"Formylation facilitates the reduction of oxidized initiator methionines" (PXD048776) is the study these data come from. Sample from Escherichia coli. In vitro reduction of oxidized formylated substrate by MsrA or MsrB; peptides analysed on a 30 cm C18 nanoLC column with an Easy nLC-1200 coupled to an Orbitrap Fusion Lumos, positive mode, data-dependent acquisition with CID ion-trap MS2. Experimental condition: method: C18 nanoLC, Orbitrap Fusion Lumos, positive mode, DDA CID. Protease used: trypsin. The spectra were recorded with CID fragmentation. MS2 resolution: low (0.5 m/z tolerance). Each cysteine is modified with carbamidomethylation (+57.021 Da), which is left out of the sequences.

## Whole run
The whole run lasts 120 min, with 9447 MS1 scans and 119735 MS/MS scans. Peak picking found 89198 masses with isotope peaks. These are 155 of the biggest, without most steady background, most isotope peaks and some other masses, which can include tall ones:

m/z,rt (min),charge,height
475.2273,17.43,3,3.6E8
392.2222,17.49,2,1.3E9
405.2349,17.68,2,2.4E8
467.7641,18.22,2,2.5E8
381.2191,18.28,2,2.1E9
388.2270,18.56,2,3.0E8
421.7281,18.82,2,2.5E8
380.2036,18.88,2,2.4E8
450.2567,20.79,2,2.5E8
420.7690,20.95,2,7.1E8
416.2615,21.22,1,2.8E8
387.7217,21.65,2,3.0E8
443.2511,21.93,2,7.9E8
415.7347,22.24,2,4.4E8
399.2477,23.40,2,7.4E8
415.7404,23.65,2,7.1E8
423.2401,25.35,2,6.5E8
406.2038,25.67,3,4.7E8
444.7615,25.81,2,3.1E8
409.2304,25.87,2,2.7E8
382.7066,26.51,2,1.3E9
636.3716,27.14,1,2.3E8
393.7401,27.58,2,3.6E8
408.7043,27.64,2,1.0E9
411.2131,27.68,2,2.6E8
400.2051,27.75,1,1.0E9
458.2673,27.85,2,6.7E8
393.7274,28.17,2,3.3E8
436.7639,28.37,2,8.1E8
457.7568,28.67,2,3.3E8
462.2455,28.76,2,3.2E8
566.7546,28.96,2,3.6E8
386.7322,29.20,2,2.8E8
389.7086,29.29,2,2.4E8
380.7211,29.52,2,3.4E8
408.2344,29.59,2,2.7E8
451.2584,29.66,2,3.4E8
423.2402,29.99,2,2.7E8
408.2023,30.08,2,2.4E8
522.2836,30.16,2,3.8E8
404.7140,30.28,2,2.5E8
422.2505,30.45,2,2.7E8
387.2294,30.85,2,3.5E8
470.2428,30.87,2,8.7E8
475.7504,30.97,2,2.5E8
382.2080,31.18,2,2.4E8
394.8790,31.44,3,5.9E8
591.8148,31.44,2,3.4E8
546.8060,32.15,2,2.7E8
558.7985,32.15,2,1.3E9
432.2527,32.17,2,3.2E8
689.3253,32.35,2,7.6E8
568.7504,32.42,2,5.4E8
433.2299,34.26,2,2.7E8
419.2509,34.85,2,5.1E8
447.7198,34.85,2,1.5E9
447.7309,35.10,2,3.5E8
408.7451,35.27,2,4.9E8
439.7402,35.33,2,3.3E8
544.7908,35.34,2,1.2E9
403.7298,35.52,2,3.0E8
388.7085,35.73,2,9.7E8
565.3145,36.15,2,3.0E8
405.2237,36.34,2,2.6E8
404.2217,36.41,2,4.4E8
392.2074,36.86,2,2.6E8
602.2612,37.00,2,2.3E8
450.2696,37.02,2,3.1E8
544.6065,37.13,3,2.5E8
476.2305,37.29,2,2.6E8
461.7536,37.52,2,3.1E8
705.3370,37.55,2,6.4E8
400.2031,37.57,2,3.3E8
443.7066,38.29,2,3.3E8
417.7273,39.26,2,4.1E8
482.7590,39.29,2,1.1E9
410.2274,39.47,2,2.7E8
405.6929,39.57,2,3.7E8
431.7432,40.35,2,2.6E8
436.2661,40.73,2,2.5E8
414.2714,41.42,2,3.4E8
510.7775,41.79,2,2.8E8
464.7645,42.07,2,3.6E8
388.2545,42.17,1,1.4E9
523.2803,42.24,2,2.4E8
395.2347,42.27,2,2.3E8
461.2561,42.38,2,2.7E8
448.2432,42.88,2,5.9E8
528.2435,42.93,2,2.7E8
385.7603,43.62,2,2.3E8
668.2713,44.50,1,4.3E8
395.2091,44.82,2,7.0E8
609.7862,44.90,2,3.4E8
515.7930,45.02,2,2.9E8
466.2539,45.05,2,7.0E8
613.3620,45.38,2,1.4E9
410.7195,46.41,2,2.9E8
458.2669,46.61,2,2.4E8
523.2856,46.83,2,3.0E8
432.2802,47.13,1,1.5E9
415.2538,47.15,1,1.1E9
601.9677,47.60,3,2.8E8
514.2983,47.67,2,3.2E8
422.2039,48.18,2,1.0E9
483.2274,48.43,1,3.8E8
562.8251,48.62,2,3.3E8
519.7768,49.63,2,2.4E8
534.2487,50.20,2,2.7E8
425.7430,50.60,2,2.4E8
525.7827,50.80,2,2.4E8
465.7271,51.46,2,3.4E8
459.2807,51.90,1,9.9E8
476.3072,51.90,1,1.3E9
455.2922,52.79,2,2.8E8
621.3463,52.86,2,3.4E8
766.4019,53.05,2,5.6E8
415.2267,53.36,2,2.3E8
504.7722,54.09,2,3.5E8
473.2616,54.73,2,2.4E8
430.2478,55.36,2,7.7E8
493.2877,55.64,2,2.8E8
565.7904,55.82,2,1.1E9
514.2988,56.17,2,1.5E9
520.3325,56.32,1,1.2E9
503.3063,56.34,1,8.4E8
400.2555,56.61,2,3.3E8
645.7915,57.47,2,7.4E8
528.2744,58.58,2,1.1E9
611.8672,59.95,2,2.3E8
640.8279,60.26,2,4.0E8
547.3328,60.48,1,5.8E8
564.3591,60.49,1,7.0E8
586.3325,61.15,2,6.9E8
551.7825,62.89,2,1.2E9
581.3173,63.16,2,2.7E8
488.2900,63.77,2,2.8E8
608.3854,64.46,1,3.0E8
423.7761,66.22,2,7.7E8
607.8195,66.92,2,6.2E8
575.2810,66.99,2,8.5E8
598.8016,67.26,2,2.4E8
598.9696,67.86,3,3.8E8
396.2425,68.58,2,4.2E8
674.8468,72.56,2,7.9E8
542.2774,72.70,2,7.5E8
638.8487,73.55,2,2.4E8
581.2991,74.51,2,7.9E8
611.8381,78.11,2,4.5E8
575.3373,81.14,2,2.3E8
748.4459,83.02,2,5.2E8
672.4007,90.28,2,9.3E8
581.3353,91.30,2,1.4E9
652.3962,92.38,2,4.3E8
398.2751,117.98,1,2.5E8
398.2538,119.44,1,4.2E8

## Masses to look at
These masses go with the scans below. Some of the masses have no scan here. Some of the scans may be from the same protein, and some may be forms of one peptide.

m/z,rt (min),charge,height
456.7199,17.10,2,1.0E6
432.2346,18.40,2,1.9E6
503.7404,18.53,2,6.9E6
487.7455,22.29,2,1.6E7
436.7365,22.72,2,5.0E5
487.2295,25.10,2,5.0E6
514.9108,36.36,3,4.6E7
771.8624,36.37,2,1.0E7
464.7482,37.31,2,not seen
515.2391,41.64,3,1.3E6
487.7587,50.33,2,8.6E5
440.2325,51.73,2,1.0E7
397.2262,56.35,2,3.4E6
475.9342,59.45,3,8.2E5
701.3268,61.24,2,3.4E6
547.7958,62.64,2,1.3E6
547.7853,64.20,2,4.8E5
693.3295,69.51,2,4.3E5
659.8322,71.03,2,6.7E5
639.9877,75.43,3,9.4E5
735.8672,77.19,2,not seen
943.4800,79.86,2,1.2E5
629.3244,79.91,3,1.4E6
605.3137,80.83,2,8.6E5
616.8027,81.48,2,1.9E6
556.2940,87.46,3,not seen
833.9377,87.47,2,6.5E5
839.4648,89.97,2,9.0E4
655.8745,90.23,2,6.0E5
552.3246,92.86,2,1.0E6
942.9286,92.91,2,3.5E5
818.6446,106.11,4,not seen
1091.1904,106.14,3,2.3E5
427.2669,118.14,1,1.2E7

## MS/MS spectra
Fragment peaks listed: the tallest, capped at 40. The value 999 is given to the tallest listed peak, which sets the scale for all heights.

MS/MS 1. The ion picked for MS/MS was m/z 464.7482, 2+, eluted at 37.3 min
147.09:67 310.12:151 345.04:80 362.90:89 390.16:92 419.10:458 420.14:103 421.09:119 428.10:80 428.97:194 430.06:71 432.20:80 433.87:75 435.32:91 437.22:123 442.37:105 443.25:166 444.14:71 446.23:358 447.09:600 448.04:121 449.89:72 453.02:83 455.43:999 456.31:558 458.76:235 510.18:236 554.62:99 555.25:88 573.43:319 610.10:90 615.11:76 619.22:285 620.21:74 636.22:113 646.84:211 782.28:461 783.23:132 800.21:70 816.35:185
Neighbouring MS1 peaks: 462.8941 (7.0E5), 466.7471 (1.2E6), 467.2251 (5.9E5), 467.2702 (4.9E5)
Matched peaks:
y1 +K	147.09
y2 +Y	310.12
y4 +SL	510.18
b3 +RFD	419.10
b5 +SL	619.22
b6 +Y	782.28
p-H2O²⁺	455.43
b3+i	420.14
b5+i	620.21
b6+i	783.23
Possible sequences:
- RFDSLYK [medium]

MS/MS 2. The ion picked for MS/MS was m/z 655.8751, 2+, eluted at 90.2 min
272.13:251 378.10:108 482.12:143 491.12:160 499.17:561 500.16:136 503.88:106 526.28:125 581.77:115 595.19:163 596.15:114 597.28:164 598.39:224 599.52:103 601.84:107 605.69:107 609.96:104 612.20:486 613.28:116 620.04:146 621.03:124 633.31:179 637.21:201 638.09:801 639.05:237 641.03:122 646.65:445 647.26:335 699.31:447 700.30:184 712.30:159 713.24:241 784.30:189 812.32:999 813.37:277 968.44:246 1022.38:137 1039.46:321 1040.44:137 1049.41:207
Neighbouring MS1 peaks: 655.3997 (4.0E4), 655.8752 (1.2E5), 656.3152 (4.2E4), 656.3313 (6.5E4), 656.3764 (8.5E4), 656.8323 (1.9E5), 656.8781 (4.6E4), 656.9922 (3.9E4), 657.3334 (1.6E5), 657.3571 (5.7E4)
Matched peaks:
y2 +PR	272.13
y6	699.31
y9 +GVI	968.44
y11²⁺ +NL	598.39
b10	1039.46
b10-NH3	1022.38
a8	784.30
b5-NH3 or y4-NH3	482.12
y4 or b5	499.17
b6-NH3 or y5-NH3	595.19
b6 or y5	612.20
y7 or b8	812.32
p-H2O²⁺	646.65
y6+i	700.30
b10+i	1040.44
Possible sequences:
- N(deam)NLGVISLNLPR [low]
- NN(deam)LGVISLNLPR [very low]

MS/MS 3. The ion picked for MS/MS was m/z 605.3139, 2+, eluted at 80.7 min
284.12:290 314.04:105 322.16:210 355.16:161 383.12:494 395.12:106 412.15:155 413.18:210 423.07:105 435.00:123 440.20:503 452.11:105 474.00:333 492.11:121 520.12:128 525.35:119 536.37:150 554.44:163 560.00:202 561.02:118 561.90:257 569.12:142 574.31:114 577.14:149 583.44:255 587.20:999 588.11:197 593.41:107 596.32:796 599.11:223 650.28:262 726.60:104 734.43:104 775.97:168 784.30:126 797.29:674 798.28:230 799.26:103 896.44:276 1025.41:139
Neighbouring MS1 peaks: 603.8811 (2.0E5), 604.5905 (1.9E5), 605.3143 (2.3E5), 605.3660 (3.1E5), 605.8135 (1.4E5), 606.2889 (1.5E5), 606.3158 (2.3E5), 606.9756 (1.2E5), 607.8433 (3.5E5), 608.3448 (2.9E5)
Matched peaks:
y3 +IM(diox)K	423.07
y4 +L	536.37
y5 +N	650.28
y6 +F	797.29
y7 +V	896.44
y8 +E	1025.41
y9²⁺ +P	561.90
b3 +SPE	314.04
b4 +V	413.18
b4-H2O	395.12
p-H2O²⁺	596.32
y6+i	798.28
Possible sequences:
- SPEVFNLIM(diox)K [fairly high]

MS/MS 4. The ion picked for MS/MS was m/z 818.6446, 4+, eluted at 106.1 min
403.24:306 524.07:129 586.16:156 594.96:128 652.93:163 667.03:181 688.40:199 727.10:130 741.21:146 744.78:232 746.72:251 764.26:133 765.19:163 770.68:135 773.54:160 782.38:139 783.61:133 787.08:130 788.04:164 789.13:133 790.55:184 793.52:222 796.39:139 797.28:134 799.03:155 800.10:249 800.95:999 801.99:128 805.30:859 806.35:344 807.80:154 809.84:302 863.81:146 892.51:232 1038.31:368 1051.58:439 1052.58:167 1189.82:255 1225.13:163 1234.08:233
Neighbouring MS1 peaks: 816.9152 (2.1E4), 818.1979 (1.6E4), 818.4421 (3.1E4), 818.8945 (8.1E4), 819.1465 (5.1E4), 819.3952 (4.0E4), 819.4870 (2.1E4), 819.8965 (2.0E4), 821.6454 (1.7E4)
Matched peaks:
y4	524.07
y7 +PAL	805.30
y7²⁺	403.24
y16²⁺	863.81
y17²⁺ +G	892.51
b16²⁺	773.54
b21²⁺	1038.31
b25²⁺	1234.08
b24-H2O²⁺	1189.82
b25-H2O²⁺	1225.13
b7-H2O or b14²⁺	688.40
y7+i	806.35
Possible sequences:
- EFAEATGIDSLAVAIGTAHGM(diox)YASAPALDFSR [very low]

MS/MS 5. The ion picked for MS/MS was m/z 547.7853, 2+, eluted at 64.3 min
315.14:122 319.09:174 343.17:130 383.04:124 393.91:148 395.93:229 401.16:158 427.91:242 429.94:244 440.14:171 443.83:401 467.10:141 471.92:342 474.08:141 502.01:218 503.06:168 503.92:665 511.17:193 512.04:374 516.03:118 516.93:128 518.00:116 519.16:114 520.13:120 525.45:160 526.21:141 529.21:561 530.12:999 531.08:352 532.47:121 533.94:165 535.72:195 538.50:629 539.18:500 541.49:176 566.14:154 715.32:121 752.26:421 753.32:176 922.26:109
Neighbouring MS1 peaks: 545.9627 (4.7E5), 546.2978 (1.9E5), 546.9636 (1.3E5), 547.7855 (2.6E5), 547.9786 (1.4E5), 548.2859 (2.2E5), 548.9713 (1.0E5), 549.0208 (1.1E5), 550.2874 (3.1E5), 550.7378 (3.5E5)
Matched peaks:
y3 +YER	467.10
y4 +V	566.14
y5 +W	752.26
y7 +GI	922.26
y8²⁺ +T	512.04
b4	343.17
b5 +W	529.21
b5-H2O	511.17
p-H2O²⁺	538.50
y5+i	753.32
Possible sequences:
- ATGIWVYER [high]

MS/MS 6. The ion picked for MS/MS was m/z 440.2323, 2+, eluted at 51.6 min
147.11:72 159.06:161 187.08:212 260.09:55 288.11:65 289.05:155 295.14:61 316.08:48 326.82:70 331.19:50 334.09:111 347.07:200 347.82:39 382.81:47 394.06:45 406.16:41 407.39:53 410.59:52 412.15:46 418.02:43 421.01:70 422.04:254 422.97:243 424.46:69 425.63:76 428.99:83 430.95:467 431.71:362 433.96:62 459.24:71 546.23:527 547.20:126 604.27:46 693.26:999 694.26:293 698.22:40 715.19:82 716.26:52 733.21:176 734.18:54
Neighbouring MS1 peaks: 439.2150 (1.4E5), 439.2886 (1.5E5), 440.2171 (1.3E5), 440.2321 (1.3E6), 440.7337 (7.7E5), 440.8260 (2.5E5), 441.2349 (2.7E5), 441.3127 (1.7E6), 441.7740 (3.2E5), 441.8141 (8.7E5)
Matched peaks:
y1 +K	147.11
y2 +L	260.09
y3 +A	331.19
y4 +Q	459.24
y5 +S	546.23
y6 +F	693.26
y6²⁺	347.07
y7²⁺ +A	382.81
b2 +N(deam)A	187.08
b3 +F	334.09
b4 +S	421.01
b7 +QAL	733.21
b3-H2O	316.08
b7-H2O	715.19
a2	159.06
p-H2O²⁺	430.95
y5+i	547.20
y6+i	694.26
b7+i	734.18
Possible sequences:
- N(deam)AFSQALK [high]

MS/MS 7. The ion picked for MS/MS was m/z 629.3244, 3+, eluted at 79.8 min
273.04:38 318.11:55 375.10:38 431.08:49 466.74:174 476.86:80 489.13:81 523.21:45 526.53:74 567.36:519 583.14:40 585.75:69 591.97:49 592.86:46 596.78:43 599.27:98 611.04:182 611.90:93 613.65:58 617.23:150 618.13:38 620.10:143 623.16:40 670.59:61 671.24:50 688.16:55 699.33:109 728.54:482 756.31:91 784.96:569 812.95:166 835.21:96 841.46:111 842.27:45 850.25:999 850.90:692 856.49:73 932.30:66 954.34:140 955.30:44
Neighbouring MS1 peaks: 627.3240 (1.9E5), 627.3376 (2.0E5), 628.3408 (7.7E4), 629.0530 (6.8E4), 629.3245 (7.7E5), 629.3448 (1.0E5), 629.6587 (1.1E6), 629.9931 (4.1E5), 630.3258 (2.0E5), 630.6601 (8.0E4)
Matched peaks:
y3 +ISR	375.10
y4 +N	489.13
y6 +AQ	688.16
y7 +F	835.21
y8 +P	932.30
y8²⁺	466.74
y9²⁺ +L	523.21
y10²⁺ +H	591.97
y13²⁺ +DAS	728.54
y14²⁺ +I	784.96
y15²⁺ +M	850.25
y15³⁺	567.36
b3 +SVM	318.11
b4 +I	431.08
b9	954.34
b13²⁺	699.33
b14²⁺ +N	756.31
b15²⁺ +I	812.95
b16²⁺ +S	856.49
b6-H2O or y5-H2O	599.27
y5 or b6	617.23
y15-H2O²⁺ or b8	841.46
b9+i	955.30
Possible sequences:
- SVMIDASHLPFAQNISR [high]

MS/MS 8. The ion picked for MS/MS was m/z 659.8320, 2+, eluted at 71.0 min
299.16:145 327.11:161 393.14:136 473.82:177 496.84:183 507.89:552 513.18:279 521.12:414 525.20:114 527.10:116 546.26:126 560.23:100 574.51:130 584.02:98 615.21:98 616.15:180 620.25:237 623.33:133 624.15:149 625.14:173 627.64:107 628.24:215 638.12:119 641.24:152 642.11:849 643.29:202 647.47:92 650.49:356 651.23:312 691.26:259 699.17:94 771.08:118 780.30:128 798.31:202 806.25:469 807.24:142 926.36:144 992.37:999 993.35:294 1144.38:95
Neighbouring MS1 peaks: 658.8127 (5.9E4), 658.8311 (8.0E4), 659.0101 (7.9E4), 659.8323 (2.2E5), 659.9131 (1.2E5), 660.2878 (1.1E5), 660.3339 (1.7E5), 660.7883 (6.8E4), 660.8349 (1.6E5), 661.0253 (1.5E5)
Matched peaks:
y3 +AM(ox)R	393.14
y4 +Q	521.12
y5 +V	620.25
y6 +A	691.26
y7 +D	806.25
y8 +W	992.37
y8²⁺	496.84
y9²⁺ +V	546.26
b4	327.11
b5 +W	513.18
b6 +D	628.24
b7 +A	699.17
b8 +V	798.31
b9 +Q	926.36
b11 +AM(ox)	1144.38
b8-H2O	780.30
a4	299.16
p-H2O²⁺	650.49
y7+i	807.24
y8+i	993.35
Possible sequences:
- GLGVWDAVQAM(ox)R [high]

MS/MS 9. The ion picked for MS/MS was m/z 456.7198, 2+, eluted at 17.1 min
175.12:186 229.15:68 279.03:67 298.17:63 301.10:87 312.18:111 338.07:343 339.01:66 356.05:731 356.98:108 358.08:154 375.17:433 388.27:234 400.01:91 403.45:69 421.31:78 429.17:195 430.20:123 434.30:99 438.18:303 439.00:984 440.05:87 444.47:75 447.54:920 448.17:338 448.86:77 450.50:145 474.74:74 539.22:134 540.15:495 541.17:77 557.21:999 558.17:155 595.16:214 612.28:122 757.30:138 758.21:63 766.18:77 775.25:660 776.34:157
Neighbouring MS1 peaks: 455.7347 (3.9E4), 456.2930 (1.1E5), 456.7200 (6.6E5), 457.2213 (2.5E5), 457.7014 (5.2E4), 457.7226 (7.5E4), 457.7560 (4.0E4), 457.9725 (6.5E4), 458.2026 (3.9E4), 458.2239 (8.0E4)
Matched peaks:
y3 +PGK	301.10
y4 +G	358.08
y5 +A	429.17
y6 +Q	557.21
y6²⁺	279.03
y7 +W(diox)	775.25
y7²⁺	388.27
b2 +HW(diox)	356.05
b5 +QAG	612.28
b7 +PG	766.18
y6-H2O	539.22
y7-H2O	757.30
b2-H2O	338.07
b5-NH3	595.16
p-H2O²⁺	447.54
b2+i	356.98
y6+i	558.17
y7+i	776.34
Possible sequences:
- HW(diox)QAGPGK [fairly high]

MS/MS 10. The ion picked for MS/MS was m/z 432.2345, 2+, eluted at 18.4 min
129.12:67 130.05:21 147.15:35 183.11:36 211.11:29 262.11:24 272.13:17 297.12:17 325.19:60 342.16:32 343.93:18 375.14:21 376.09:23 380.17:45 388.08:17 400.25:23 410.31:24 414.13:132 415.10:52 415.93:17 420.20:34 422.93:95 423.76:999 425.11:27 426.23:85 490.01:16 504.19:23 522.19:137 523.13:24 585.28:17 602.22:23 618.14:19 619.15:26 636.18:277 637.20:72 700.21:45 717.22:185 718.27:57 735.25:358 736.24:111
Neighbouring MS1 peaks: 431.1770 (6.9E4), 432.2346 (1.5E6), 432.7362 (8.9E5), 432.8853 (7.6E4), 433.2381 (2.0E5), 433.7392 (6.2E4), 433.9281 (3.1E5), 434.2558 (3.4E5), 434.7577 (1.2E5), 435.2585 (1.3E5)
Matched peaks:
y1 +K	147.15
y2 +D	262.11
y3 +Y	425.11
y4 +P	522.19
y5 +N	636.18
y6 +V	735.25
b3 +KVN	342.16
b5 +PY	602.22
b6 +D	717.22
y4-H2O	504.19
y5-NH3	619.15
b2-NH3	211.11
b3-NH3	325.19
b6-NH3	700.21
p-H2O²⁺	422.93
y4+i	523.13
y5+i	637.20
y6+i	736.24
Possible sequences:
- KVNPYDK [high]

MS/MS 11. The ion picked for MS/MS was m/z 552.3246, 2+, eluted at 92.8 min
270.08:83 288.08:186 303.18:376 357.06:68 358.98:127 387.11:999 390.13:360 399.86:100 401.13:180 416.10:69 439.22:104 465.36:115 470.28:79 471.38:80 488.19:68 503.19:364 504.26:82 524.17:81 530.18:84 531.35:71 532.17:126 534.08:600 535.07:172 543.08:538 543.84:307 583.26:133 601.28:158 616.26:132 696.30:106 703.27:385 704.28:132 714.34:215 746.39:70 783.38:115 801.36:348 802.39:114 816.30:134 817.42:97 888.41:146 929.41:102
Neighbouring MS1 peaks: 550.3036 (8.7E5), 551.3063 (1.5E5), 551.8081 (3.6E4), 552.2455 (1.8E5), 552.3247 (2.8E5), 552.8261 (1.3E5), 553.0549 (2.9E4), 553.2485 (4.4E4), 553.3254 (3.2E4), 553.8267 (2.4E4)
Matched peaks:
y3 +GAR	303.18
y4 +S	390.13
y5 +I	503.19
y6 +L	616.26
y7 +S	703.27
y8 +L	816.30
y9²⁺ +L	465.36
b3 +SSL	288.08
b4 +L	401.13
b5 +S	488.19
b6 +L	601.28
b7 +I	714.34
b8 +S	801.36
b3-H2O	270.08
b5-H2O	470.28
b6-H2O	583.26
b7-H2O	696.30
b8-H2O	783.38
b10 or y9	929.41
p-H2O²⁺	543.08
y5+i	504.26
y7+i	704.28
b8+i	802.39
Possible sequences:
- SSLLSLISGAR [high]

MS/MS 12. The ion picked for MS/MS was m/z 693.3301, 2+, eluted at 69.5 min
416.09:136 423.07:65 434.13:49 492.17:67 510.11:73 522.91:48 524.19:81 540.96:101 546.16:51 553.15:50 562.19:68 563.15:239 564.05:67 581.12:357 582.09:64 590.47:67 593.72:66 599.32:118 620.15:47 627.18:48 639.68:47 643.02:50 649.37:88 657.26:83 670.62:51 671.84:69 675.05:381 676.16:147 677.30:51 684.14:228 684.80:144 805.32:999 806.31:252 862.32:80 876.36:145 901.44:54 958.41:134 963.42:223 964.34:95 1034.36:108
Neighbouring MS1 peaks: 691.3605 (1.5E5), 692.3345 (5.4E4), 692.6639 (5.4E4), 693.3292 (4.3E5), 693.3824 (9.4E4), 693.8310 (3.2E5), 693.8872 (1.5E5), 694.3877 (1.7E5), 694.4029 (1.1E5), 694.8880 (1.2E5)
Matched peaks:
y4	524.19
y7 +PAL	805.32
y8 +A	876.36
y9 +S	963.42
y10 +A	1034.36
y11²⁺ +Y	599.32
b4	423.07
b5 +S	510.11
b6 +A	581.12
b9 +PAL	862.32
y5-NH3	620.15
b5-H2O	492.17
b6-H2O	563.15
a6	553.15
p-H2O²⁺	684.14
b6-H2O+i	564.05
b6+i	582.09
y7+i	806.31
y9+i	964.34
Possible sequences:
- GMYASAPALDFSR [high]

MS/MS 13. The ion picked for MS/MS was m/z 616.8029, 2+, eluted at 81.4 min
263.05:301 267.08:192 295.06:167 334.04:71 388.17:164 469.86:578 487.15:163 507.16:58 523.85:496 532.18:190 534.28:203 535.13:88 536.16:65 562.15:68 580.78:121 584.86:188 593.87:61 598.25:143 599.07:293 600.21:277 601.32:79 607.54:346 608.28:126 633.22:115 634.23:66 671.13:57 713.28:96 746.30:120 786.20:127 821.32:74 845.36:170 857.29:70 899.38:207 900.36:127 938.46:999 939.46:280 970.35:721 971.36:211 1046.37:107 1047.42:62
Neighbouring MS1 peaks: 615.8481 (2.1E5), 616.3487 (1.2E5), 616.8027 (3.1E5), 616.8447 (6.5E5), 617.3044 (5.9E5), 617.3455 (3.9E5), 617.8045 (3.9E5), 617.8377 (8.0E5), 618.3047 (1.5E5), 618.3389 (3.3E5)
Matched peaks:
y2 +PF	263.05
y5 +SHL	600.21
y6 +A	671.13
y7 +D	786.20
y8 +I	899.38
y9 +M(ox)	1046.37
y9²⁺	523.85
b3 +SVM(ox)	334.04
b5 +ID	562.15
b6 +A	633.22
b8 +SH	857.29
b9 +L	970.35
b10²⁺ +P	534.28
p-H2O²⁺	607.54
y5+i	601.32
y8+i	900.36
b9+i	971.36
y9+i	1047.42
Possible sequences:
- SVM(ox)IDASHLPF [high]

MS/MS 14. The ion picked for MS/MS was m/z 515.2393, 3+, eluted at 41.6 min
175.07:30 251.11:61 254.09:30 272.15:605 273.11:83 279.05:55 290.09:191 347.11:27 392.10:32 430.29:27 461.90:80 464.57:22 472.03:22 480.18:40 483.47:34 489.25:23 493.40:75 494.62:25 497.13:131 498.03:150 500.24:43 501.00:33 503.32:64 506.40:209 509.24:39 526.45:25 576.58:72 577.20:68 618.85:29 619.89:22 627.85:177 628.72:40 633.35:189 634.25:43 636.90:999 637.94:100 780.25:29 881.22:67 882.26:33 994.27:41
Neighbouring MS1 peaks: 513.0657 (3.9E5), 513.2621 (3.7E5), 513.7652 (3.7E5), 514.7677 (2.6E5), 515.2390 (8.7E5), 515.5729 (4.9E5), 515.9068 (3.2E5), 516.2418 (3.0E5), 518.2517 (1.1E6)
Matched peaks:
y1 +R	175.07
y2 +P	272.15
y8²⁺	461.90
y9²⁺ +E	526.45
y11²⁺ +LT	633.35
b2 +N(deam)Y	279.05
b3 +L	392.10
b11²⁺	636.90
y2-H2O	254.09
b11-H2O²⁺	627.85
a2	251.11
Possible sequences:
- N(deam)YLTEHPEATDPR [fairly high]

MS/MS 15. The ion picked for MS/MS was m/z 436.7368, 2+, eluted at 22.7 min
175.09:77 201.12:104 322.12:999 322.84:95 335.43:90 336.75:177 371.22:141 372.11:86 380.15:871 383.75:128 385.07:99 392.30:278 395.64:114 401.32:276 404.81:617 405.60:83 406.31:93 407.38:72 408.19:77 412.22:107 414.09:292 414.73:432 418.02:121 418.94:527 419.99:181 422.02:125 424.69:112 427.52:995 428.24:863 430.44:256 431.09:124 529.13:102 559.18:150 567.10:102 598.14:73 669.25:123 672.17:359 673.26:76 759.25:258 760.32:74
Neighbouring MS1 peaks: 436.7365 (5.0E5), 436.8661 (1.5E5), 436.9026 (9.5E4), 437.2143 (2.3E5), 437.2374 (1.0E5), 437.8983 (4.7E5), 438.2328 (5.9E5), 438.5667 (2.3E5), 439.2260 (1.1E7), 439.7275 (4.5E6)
Matched peaks:
y4	412.22
y5 +M(ox)	559.18
y6 +L	672.17
y6²⁺	336.75
y7 +S	759.25
y7²⁺	380.15
b2 +IS	201.12
b5 +LM(ox)H	598.14
b6 +A	669.25
p-H2O²⁺	427.52
y6+i	673.26
y7+i	760.32
Possible sequences:
- ISLM(ox)HAGK [high]

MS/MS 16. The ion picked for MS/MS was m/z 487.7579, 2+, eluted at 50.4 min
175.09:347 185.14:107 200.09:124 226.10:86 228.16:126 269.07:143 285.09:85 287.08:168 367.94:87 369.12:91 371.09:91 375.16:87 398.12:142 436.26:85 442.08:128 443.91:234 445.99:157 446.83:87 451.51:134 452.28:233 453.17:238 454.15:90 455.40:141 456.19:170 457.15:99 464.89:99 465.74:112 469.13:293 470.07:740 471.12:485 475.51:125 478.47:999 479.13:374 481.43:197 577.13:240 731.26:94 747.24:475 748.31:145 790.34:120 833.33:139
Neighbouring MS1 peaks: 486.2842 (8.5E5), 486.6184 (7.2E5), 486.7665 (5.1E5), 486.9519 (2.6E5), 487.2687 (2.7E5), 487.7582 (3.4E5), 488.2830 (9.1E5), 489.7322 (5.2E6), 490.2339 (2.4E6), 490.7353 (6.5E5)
Matched peaks:
y1 +R	175.09
y3 +AE	375.16
y4 +A	445.99
y5 +M	577.13
y7 +GL	747.24
b2 +NL	228.16
b3 +G	285.09
b4 +L	398.12
y2-NH3	287.08
a2	200.09
p-H2O²⁺	478.47
y7+i	748.31
Possible sequences:
- NLGLMAAER [high]

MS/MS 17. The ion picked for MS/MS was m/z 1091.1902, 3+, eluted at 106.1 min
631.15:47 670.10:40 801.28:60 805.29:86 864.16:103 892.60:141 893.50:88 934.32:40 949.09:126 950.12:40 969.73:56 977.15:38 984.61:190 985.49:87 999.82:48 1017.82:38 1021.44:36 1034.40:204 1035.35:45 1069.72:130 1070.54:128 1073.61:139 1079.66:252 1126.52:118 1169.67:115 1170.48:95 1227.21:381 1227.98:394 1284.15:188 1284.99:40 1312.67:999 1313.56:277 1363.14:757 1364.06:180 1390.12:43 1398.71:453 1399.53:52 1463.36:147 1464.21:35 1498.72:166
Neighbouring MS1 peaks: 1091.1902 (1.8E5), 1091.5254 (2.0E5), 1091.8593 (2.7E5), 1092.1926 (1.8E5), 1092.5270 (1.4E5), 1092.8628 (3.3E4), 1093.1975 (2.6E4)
Matched peaks:
y7	805.29
y16²⁺	864.16
y17²⁺ +G	892.60
y18²⁺ +I	949.09
y19²⁺ +A	984.61
y21²⁺ +AV	1069.72
y22²⁺ +L	1126.52
y23²⁺ +S	1169.67
y24²⁺ +D	1227.21
y27²⁺ +TGI	1363.14
y30²⁺ +AEA	1498.72
b9	934.32
b10 +S	1021.44
b6-H2O	631.15
b8-H2O	801.28
y10 or y20²⁺	1034.40
Possible sequences:
- EFAEATGIDSLAVAIGTAHGM(diox)YASAPALDFSR [very low]

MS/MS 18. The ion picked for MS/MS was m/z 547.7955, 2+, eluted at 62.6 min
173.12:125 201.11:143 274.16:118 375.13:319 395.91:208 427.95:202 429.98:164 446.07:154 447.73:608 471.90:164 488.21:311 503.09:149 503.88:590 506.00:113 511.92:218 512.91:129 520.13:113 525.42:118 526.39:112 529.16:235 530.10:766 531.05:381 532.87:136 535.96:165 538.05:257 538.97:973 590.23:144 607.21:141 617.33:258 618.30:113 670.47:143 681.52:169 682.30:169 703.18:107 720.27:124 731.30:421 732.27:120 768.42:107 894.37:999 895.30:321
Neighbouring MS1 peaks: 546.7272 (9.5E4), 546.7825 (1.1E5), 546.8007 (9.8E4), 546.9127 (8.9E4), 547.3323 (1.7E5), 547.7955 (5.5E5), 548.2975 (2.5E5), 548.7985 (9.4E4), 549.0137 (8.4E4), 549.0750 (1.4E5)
Matched peaks:
y2 +VR	274.16
y3 +T	375.13
y4 +L	488.21
y5 +E	617.33
y6 +N	731.30
y7 +Y	894.37
y7²⁺	447.73
b2 +SL	201.11
b5 +YNE	607.21
b6 +L	720.27
b5-NH3	590.23
b6-NH3	703.18
a2	173.12
p-H2O²⁺	538.97
y5+i	618.30
y6+i	732.27
y7+i	895.30
Possible sequences:
- SLYNELTVR [high]

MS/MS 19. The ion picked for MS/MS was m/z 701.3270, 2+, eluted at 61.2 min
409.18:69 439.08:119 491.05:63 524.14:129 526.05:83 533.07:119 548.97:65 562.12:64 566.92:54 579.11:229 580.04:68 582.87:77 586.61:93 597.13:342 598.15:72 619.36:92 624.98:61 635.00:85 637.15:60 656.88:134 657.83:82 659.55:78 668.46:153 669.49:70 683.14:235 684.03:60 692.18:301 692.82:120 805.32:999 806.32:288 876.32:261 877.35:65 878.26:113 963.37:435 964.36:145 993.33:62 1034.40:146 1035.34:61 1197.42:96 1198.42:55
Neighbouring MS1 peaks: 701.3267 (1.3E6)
Compared with scan 12, the neutral mass is about 15.99 Da heavier. The peaks in common include scan 12's y4, y7, y8, y9 and y10. Moved by the same mass: scan 12's b4 to 439.08, b5 to 526.05, b6 to 597.13, b9 to 878.26.
Matched peaks:
y3 +FSR	409.18
y4 +D	524.14
y5 +L	637.15
y7 +PA	805.32
y8 +A	876.32
y9 +S	963.37
y10 +A	1034.40
y11 +Y	1197.42
b4	439.08
b5 +S	526.05
b6 +A	597.13
b9 +PAL	878.26
b10 +D	993.33
b6-H2O	579.11
p-H2O²⁺	692.18
b6-H2O+i	580.04
b6+i	598.15
y7+i	806.32
y8+i	877.35
y9+i	964.36
y10+i	1035.34
y11+i	1198.42
Possible sequences:
- GM(ox)YASAPALDFSR [high]

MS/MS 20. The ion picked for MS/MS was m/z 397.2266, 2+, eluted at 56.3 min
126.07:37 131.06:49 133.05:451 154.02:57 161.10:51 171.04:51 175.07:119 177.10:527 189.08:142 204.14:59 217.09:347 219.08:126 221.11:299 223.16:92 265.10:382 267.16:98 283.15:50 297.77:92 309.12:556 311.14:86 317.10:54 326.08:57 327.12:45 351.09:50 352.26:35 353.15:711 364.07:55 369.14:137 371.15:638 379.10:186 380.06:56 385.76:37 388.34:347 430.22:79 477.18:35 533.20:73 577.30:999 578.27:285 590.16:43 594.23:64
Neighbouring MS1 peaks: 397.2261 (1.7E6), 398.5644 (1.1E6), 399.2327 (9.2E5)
Matched peaks:
y2 +GK	204.14
y3 +L	317.10
y4 +L	430.22
y5 +F	577.30
b2 +SE	217.09
b3 +F	364.07
b4 +L	477.18
b5 +L	590.16
a2	189.08
p-H2O²⁺	388.34
y5+i	578.27
Possible sequences:
- SEFLLGK [fairly high]

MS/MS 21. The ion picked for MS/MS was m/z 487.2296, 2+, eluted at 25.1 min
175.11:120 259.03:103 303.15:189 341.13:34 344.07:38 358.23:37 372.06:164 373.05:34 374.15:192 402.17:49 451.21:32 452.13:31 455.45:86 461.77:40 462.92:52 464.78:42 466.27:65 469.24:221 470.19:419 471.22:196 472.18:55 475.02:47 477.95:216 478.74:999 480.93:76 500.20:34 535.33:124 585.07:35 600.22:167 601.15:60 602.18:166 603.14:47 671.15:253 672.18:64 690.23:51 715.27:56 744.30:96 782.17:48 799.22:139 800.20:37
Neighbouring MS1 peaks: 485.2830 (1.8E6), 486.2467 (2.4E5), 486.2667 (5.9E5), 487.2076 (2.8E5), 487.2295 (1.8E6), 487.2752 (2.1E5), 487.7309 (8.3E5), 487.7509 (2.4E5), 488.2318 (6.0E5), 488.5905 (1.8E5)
Matched peaks:
y1 +R	175.11
y2 +Q	303.15
y3 +A	374.15
y5 +NN	602.18
y6 +L	715.27
y6²⁺	358.23
b2 +(pyro)-QM(ox)	259.03
b3 +L	372.06
b5 +NN	600.22
b6 +A	671.15
b7 +Q	799.22
y4-H2O	470.19
b7-NH3	782.17
a3	344.07
p-H2O²⁺	477.95
b3+i	373.05
b5+i	601.15
y5+i	603.14
b6+i	672.18
b7+i	800.20
Possible sequences:
- (pyro)-QM(ox)LNNAQR [high]

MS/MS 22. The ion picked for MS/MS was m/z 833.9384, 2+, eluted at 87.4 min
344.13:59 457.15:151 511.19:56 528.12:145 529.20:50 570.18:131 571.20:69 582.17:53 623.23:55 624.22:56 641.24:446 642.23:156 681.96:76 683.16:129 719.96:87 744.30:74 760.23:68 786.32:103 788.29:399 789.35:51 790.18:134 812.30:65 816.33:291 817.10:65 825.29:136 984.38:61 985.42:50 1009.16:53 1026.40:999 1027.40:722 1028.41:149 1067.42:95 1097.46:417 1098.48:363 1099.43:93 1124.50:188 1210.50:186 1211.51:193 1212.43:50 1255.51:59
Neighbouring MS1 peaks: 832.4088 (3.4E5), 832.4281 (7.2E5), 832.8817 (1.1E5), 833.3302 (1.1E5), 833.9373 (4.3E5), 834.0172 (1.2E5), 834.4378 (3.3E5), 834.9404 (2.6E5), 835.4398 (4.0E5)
Matched peaks:
y4	511.19
y5 +A	582.17
y6 +T	683.16
y9 +PFV	1026.40
y10 +A	1097.46
y11 +L	1210.50
y13²⁺ +EV	719.96
b4	457.15
b5 +L	570.18
b6 +A	641.24
b9 +PFV	984.38
b6-H2O	623.23
b6-NH3	624.22
b10-H2O	1067.42
b6+i	642.23
y9+i	1027.40
y10+i	1098.48
Possible sequences:
- IDEVLAPFVTASYNK [high]

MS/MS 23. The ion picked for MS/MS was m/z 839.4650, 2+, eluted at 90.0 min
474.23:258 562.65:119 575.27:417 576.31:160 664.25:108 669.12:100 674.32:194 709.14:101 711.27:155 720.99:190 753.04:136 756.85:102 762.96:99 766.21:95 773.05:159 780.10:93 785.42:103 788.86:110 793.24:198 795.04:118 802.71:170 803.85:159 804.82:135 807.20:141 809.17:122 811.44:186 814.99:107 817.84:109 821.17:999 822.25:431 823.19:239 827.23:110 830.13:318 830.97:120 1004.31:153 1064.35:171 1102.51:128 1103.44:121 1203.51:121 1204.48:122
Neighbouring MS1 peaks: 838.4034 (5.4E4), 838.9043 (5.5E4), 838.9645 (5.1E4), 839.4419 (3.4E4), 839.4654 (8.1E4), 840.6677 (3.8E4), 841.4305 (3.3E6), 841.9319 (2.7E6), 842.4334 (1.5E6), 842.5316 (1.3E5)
Matched peaks:
y4	474.23
y5 +T	575.27
y6 +V	674.32
y9 +NLY	1064.35
b10	1102.51
b11 +T	1203.51
p-H2O²⁺	830.13
y5+i	576.31
Possible sequences:
- ELGSIINLYVTPTTR isolated at M+1 [low]

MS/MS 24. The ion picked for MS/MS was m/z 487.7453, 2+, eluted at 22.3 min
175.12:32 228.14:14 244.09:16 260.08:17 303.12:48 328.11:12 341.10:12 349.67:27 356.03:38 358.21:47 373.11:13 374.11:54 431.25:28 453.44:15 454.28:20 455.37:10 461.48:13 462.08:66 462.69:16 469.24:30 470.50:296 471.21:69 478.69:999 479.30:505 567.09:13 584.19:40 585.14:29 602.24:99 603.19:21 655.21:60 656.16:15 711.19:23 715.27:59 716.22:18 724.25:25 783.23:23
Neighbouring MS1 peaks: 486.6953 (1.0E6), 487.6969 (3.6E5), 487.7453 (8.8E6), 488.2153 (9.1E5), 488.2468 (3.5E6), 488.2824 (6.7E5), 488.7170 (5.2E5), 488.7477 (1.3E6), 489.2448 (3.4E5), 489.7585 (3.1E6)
Against scan 21, this peptide measures about 1.03 Da heavier. Recurring here: that scan's y1, y2, y3, y5, y6 and y6²⁺.
Matched peaks:
y1 +R	175.12
y2 +Q	303.12
y3 +A	374.11
y5 +NN	602.24
y6 +L	715.27
y6²⁺	358.21
b2 +QM	260.08
y4-NH3	471.21
b3-NH3	356.03
b4-H2O	469.24
b5-NH3	584.19
b6-NH3	655.21
b7-NH3	783.23
p-H2O²⁺	478.69
y5+i	603.19
b6-NH3+i	656.16
y6+i	716.22
Possible sequences:
- QMLNNAQR [high]

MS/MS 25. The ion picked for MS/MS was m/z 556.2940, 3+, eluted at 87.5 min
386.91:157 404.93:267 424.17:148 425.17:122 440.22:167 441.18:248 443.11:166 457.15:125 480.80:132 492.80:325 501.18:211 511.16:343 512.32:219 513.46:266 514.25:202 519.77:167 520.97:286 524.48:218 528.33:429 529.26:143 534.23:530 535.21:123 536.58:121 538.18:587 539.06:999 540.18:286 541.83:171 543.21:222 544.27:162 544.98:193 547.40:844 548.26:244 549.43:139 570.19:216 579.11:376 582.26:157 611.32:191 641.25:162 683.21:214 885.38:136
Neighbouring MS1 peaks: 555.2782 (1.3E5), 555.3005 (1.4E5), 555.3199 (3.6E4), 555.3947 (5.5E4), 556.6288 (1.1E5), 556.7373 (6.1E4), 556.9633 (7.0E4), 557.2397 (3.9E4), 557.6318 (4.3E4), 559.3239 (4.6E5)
The same neutral mass as scan 22, at another charge and at about the same time. Recurring here: that scan's b4, b5, b6, y4, y5 and y6.
Matched peaks:
y3 +YNK	424.17
y4 +S	511.16
y5 +A	582.26
y6 +T	683.21
b4	457.15
b5 +L	570.19
b6 +A	641.25
b8 +PF	885.38
b8²⁺	443.11
b9²⁺ +V	492.80
b10²⁺ +T	543.21
b11²⁺ +A	579.11
b10-H2O²⁺	534.23
Possible sequences:
- IDEVLAPFVTASYNK [high]

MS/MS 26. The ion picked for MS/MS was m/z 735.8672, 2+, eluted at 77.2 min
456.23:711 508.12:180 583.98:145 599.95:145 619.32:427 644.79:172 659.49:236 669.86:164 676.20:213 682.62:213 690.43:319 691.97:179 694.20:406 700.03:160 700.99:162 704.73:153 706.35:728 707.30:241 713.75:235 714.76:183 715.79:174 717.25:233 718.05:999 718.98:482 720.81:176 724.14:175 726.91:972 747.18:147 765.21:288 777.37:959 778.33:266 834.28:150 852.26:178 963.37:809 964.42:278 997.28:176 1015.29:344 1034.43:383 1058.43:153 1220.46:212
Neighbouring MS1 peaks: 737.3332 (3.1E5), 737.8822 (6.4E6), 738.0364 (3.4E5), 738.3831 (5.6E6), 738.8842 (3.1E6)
Matched peaks:
y4	456.23
y5 +Y	619.32
y6 +S	706.35
y7 +A	777.37
y8 +W	963.37
y9 +A	1034.43
y11 +GE	1220.46
b5	508.12
b6 +W	694.20
b7 +A	765.21
b8 +S	852.26
b9 +Y	1015.29
b6-H2O	676.20
b7-H2O	747.18
b8-H2O	834.28
b9-H2O	997.28
p-H2O²⁺	726.91
y6+i	707.30
y7+i	778.33
y8+i	964.42
Possible sequences:
- SYGEAWASYPVLK [high]

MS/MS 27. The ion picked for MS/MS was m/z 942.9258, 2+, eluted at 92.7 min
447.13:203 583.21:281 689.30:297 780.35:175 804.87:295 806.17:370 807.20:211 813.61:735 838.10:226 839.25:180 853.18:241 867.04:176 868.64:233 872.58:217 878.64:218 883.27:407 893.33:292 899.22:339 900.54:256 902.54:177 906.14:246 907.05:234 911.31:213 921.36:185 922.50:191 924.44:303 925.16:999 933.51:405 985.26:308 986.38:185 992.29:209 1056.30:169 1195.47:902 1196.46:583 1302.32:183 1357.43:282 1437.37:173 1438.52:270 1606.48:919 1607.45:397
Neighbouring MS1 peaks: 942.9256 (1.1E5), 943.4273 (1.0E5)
Matched peaks:
y6	806.17
y7 +S	893.33
y7²⁺	447.13
y8 +Y	1056.30
y10 +WD	1357.43
b8	992.29
b13	1606.48
y11-H2O	1438.52
p-H2O²⁺	933.51
y6+i	807.20
b13+i	1607.45
Possible sequences:
- ALEDVWDYSYQHVPY [low]

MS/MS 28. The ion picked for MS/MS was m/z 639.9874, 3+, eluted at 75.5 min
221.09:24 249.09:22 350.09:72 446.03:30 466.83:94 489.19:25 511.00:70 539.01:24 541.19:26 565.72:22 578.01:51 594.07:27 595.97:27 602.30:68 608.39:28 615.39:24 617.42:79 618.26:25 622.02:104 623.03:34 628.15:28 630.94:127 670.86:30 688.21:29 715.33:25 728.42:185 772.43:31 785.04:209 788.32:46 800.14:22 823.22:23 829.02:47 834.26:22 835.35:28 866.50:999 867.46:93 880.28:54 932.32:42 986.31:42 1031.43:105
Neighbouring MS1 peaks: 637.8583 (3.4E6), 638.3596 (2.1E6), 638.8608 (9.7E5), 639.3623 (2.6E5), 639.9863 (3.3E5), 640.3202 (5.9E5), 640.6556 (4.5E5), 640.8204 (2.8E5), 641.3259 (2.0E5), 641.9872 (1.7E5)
Relative to scan 7, the neutral mass is about 31.99 Da heavier. Recurring here: scan 7's y4, y6, y7, y8, y8²⁺, y13²⁺ and y14²⁺. Shifted by that mass, divided by the ion's charge: that scan's b3 to 350.09, b9 to 986.31, b13²⁺ to 715.33, b14²⁺ to 772.43, b15²⁺ to 829.02.
Matched peaks:
y4	489.19
y6 +AQ	688.21
y7 +F	835.35
y8 +P	932.32
y8²⁺	466.83
y12²⁺	670.86
y13²⁺ +D	728.42
y14²⁺ +I	785.04
y15²⁺ +M(diox)	866.50
b3 +SVM(diox)	350.09
b9	986.31
b13²⁺	715.33
b14²⁺ +N	772.43
b15²⁺ +I	829.02
Possible sequences:
- SVM(diox)IDASHLPFAQNISR [fairly high]

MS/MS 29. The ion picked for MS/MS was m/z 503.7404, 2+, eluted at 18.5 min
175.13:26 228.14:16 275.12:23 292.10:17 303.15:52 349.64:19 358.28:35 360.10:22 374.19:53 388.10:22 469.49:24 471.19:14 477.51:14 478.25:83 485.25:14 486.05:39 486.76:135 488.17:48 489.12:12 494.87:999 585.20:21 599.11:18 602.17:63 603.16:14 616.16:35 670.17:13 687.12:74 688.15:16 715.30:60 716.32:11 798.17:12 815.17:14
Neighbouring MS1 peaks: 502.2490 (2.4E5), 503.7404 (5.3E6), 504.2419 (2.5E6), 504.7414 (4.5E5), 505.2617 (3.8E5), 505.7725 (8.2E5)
Against scan 24, the neutral mass is about 31.99 Da heavier. The peaks in common include scan 24's y1, y2, y3, y5, y6 and y6²⁺. Shifted by that mass: that scan's b2 to 292.10.
Matched peaks:
y1 +R	175.13
y2 +Q	303.15
y3 +A	374.19
y4 +N	488.17
y5 +N	602.17
y6 +L	715.30
y6²⁺	358.28
b2 +QM(diox)	292.10
y5-NH3	585.20
b2-NH3	275.12
b3-NH3	388.10
b5-NH3	616.16
b6-NH3	687.12
p-H2O²⁺	494.87
y4+i	489.12
y5+i	603.16
b6-NH3+i	688.15
y6+i	716.32
Possible sequences:
- QM(diox)LNNAQR [fairly high]

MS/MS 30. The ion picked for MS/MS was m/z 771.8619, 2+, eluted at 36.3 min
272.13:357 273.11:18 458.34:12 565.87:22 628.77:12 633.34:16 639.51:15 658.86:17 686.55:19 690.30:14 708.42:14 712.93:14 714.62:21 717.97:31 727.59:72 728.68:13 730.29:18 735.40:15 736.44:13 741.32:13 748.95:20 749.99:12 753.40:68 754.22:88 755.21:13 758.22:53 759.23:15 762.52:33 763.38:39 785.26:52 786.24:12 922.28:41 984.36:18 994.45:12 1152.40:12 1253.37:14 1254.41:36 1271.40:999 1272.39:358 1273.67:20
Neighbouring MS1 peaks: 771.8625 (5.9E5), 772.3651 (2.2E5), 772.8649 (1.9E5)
Matched peaks:
y2 +PR	272.13
y7	785.26
y8 +H	922.28
y12²⁺	714.62
b6	758.22
b8 +PE	984.36
b11 +ATD	1271.40
b11-NH3	1254.41
b6+i	759.23
y7+i	786.24
b11+i	1272.39
Possible sequences:
- NYLTEHPEATDPR [high]

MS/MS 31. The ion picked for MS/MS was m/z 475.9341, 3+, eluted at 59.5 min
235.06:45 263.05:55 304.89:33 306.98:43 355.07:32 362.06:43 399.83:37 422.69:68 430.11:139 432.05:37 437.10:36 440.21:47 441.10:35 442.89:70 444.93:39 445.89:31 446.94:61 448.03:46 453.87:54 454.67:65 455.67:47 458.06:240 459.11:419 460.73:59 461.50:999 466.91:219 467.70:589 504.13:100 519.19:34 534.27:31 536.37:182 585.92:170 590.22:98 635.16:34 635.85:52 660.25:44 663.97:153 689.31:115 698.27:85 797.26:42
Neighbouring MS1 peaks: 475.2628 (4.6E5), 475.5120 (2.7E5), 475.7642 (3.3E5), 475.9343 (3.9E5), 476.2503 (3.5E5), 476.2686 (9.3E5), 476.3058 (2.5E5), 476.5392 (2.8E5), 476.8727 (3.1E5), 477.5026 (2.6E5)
Matched peaks:
y8²⁺	422.69
y11²⁺ +GIG	536.37
y12²⁺ +V	585.92
y14²⁺ +GV	663.97
Possible sequences:
- VGVVGIGGLGHM(diox)GIK [very low]

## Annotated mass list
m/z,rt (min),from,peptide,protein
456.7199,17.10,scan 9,HW(diox)QAGPGK,yahK
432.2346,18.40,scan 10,KVNPYDK,nrdD
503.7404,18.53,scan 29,QM(diox)LNNAQR,gatY
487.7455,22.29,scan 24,QMLNNAQR,gatY
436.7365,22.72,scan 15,ISLM(ox)HAGK,rbbA
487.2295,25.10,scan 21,(pyro)-QM(ox)LNNAQR,gatY
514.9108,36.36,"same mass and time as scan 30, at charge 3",NYLTEHPEATDPR,gatY
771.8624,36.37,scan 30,NYLTEHPEATDPR,gatY
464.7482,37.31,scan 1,RFDSLYK (uncertain),"yghJ, if the peptide is right"
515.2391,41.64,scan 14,N(deam)YLTEHPEATDPR,gatY
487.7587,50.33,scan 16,NLGLMAAER,ubiF
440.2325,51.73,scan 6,N(deam)AFSQALK,gatY
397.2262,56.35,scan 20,SEFLLGK,rbbA
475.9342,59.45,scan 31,VGVVGIGGLGHM(diox)GIK (only a guess),"yahK, if the peptide is right"
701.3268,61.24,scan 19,GM(ox)YASAPALDFSR,gatY
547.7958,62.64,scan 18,SLYNELTVR,rbbA
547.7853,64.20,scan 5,ATGIWVYER,yghJ
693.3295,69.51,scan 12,GMYASAPALDFSR,gatY
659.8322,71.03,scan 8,GLGVWDAVQAM(ox)R,ubiF
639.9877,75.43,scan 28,SVM(diox)IDASHLPFAQNISR,gatY
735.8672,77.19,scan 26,SYGEAWASYPVLK,ubiF
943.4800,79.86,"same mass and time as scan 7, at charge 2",SVMIDASHLPFAQNISR,gatY
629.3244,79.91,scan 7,SVMIDASHLPFAQNISR,gatY
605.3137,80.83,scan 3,SPEVFNLIM(diox)K,yahK
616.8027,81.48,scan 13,SVM(ox)IDASHLPF,gatY
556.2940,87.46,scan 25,IDEVLAPFVTASYNK,nrdD
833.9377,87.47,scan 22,IDEVLAPFVTASYNK,nrdD
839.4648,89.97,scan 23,ELGSIINLYVTPTTR isolated at M+1 (uncertain),"rbbA, if the peptide is right"
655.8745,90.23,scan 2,N(deam)NLGVISLNLPR (site uncertain),nrdD
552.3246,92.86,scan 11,SSLLSLISGAR,rbbA
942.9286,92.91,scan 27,ALEDVWDYSYQHVPY (uncertain),"nrdD, if the peptide is right"
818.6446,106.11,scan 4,EFAEATGIDSLAVAIGTAHGM(diox)YASAPALDFSR (only a guess),"gatY, if the peptide is right"
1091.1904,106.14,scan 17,EFAEATGIDSLAVAIGTAHGM(diox)YASAPALDFSR (only a guess),"gatY, if the peptide is right"
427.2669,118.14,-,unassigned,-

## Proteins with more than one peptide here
- Scans 2, 10, 22 and 25: 3 peptides of Anaerobic ribonucleoside-triphosphate reductase (nrdD, P28903). These scans cover residues 228-242, 404-415 and 584-590 of its 712 residues. Scan 27 may belong here too.
- Scans 3 and 9: 2 peptides of Aldehyde reductase YahK (yahK, P75691). These scans cover residues 169-176 and 276-285 of its 349 residues. Scan 31 may belong here too.
- Scans 6, 7, 12, 13, 14, 19, 21, 24, 28, 29 and 30: 6 peptides of D-tagatose-1,6-bisphosphate aldolase subunit GatY (gatY, P0C8J6). These scans cover residues 8-15, 100-116, 181-193 and 237-257 of its 284 residues. Scans 4 and 17 may belong here too.
- Scans 8, 16 and 26: 3 peptides of 3-demethoxyubiquinol 3-hydroxylase (ubiF, P75728). These scans cover residues 65-76, 320-332 and 368-376 of its 391 residues.
- Scans 11, 15, 18 and 20: 4 peptides of Ribosome-associated ATPase (rbbA, P37624). These scans cover residues 52-62, 359-367, 477-484 and 758-764 of its 911 residues. Scan 23 may belong here too.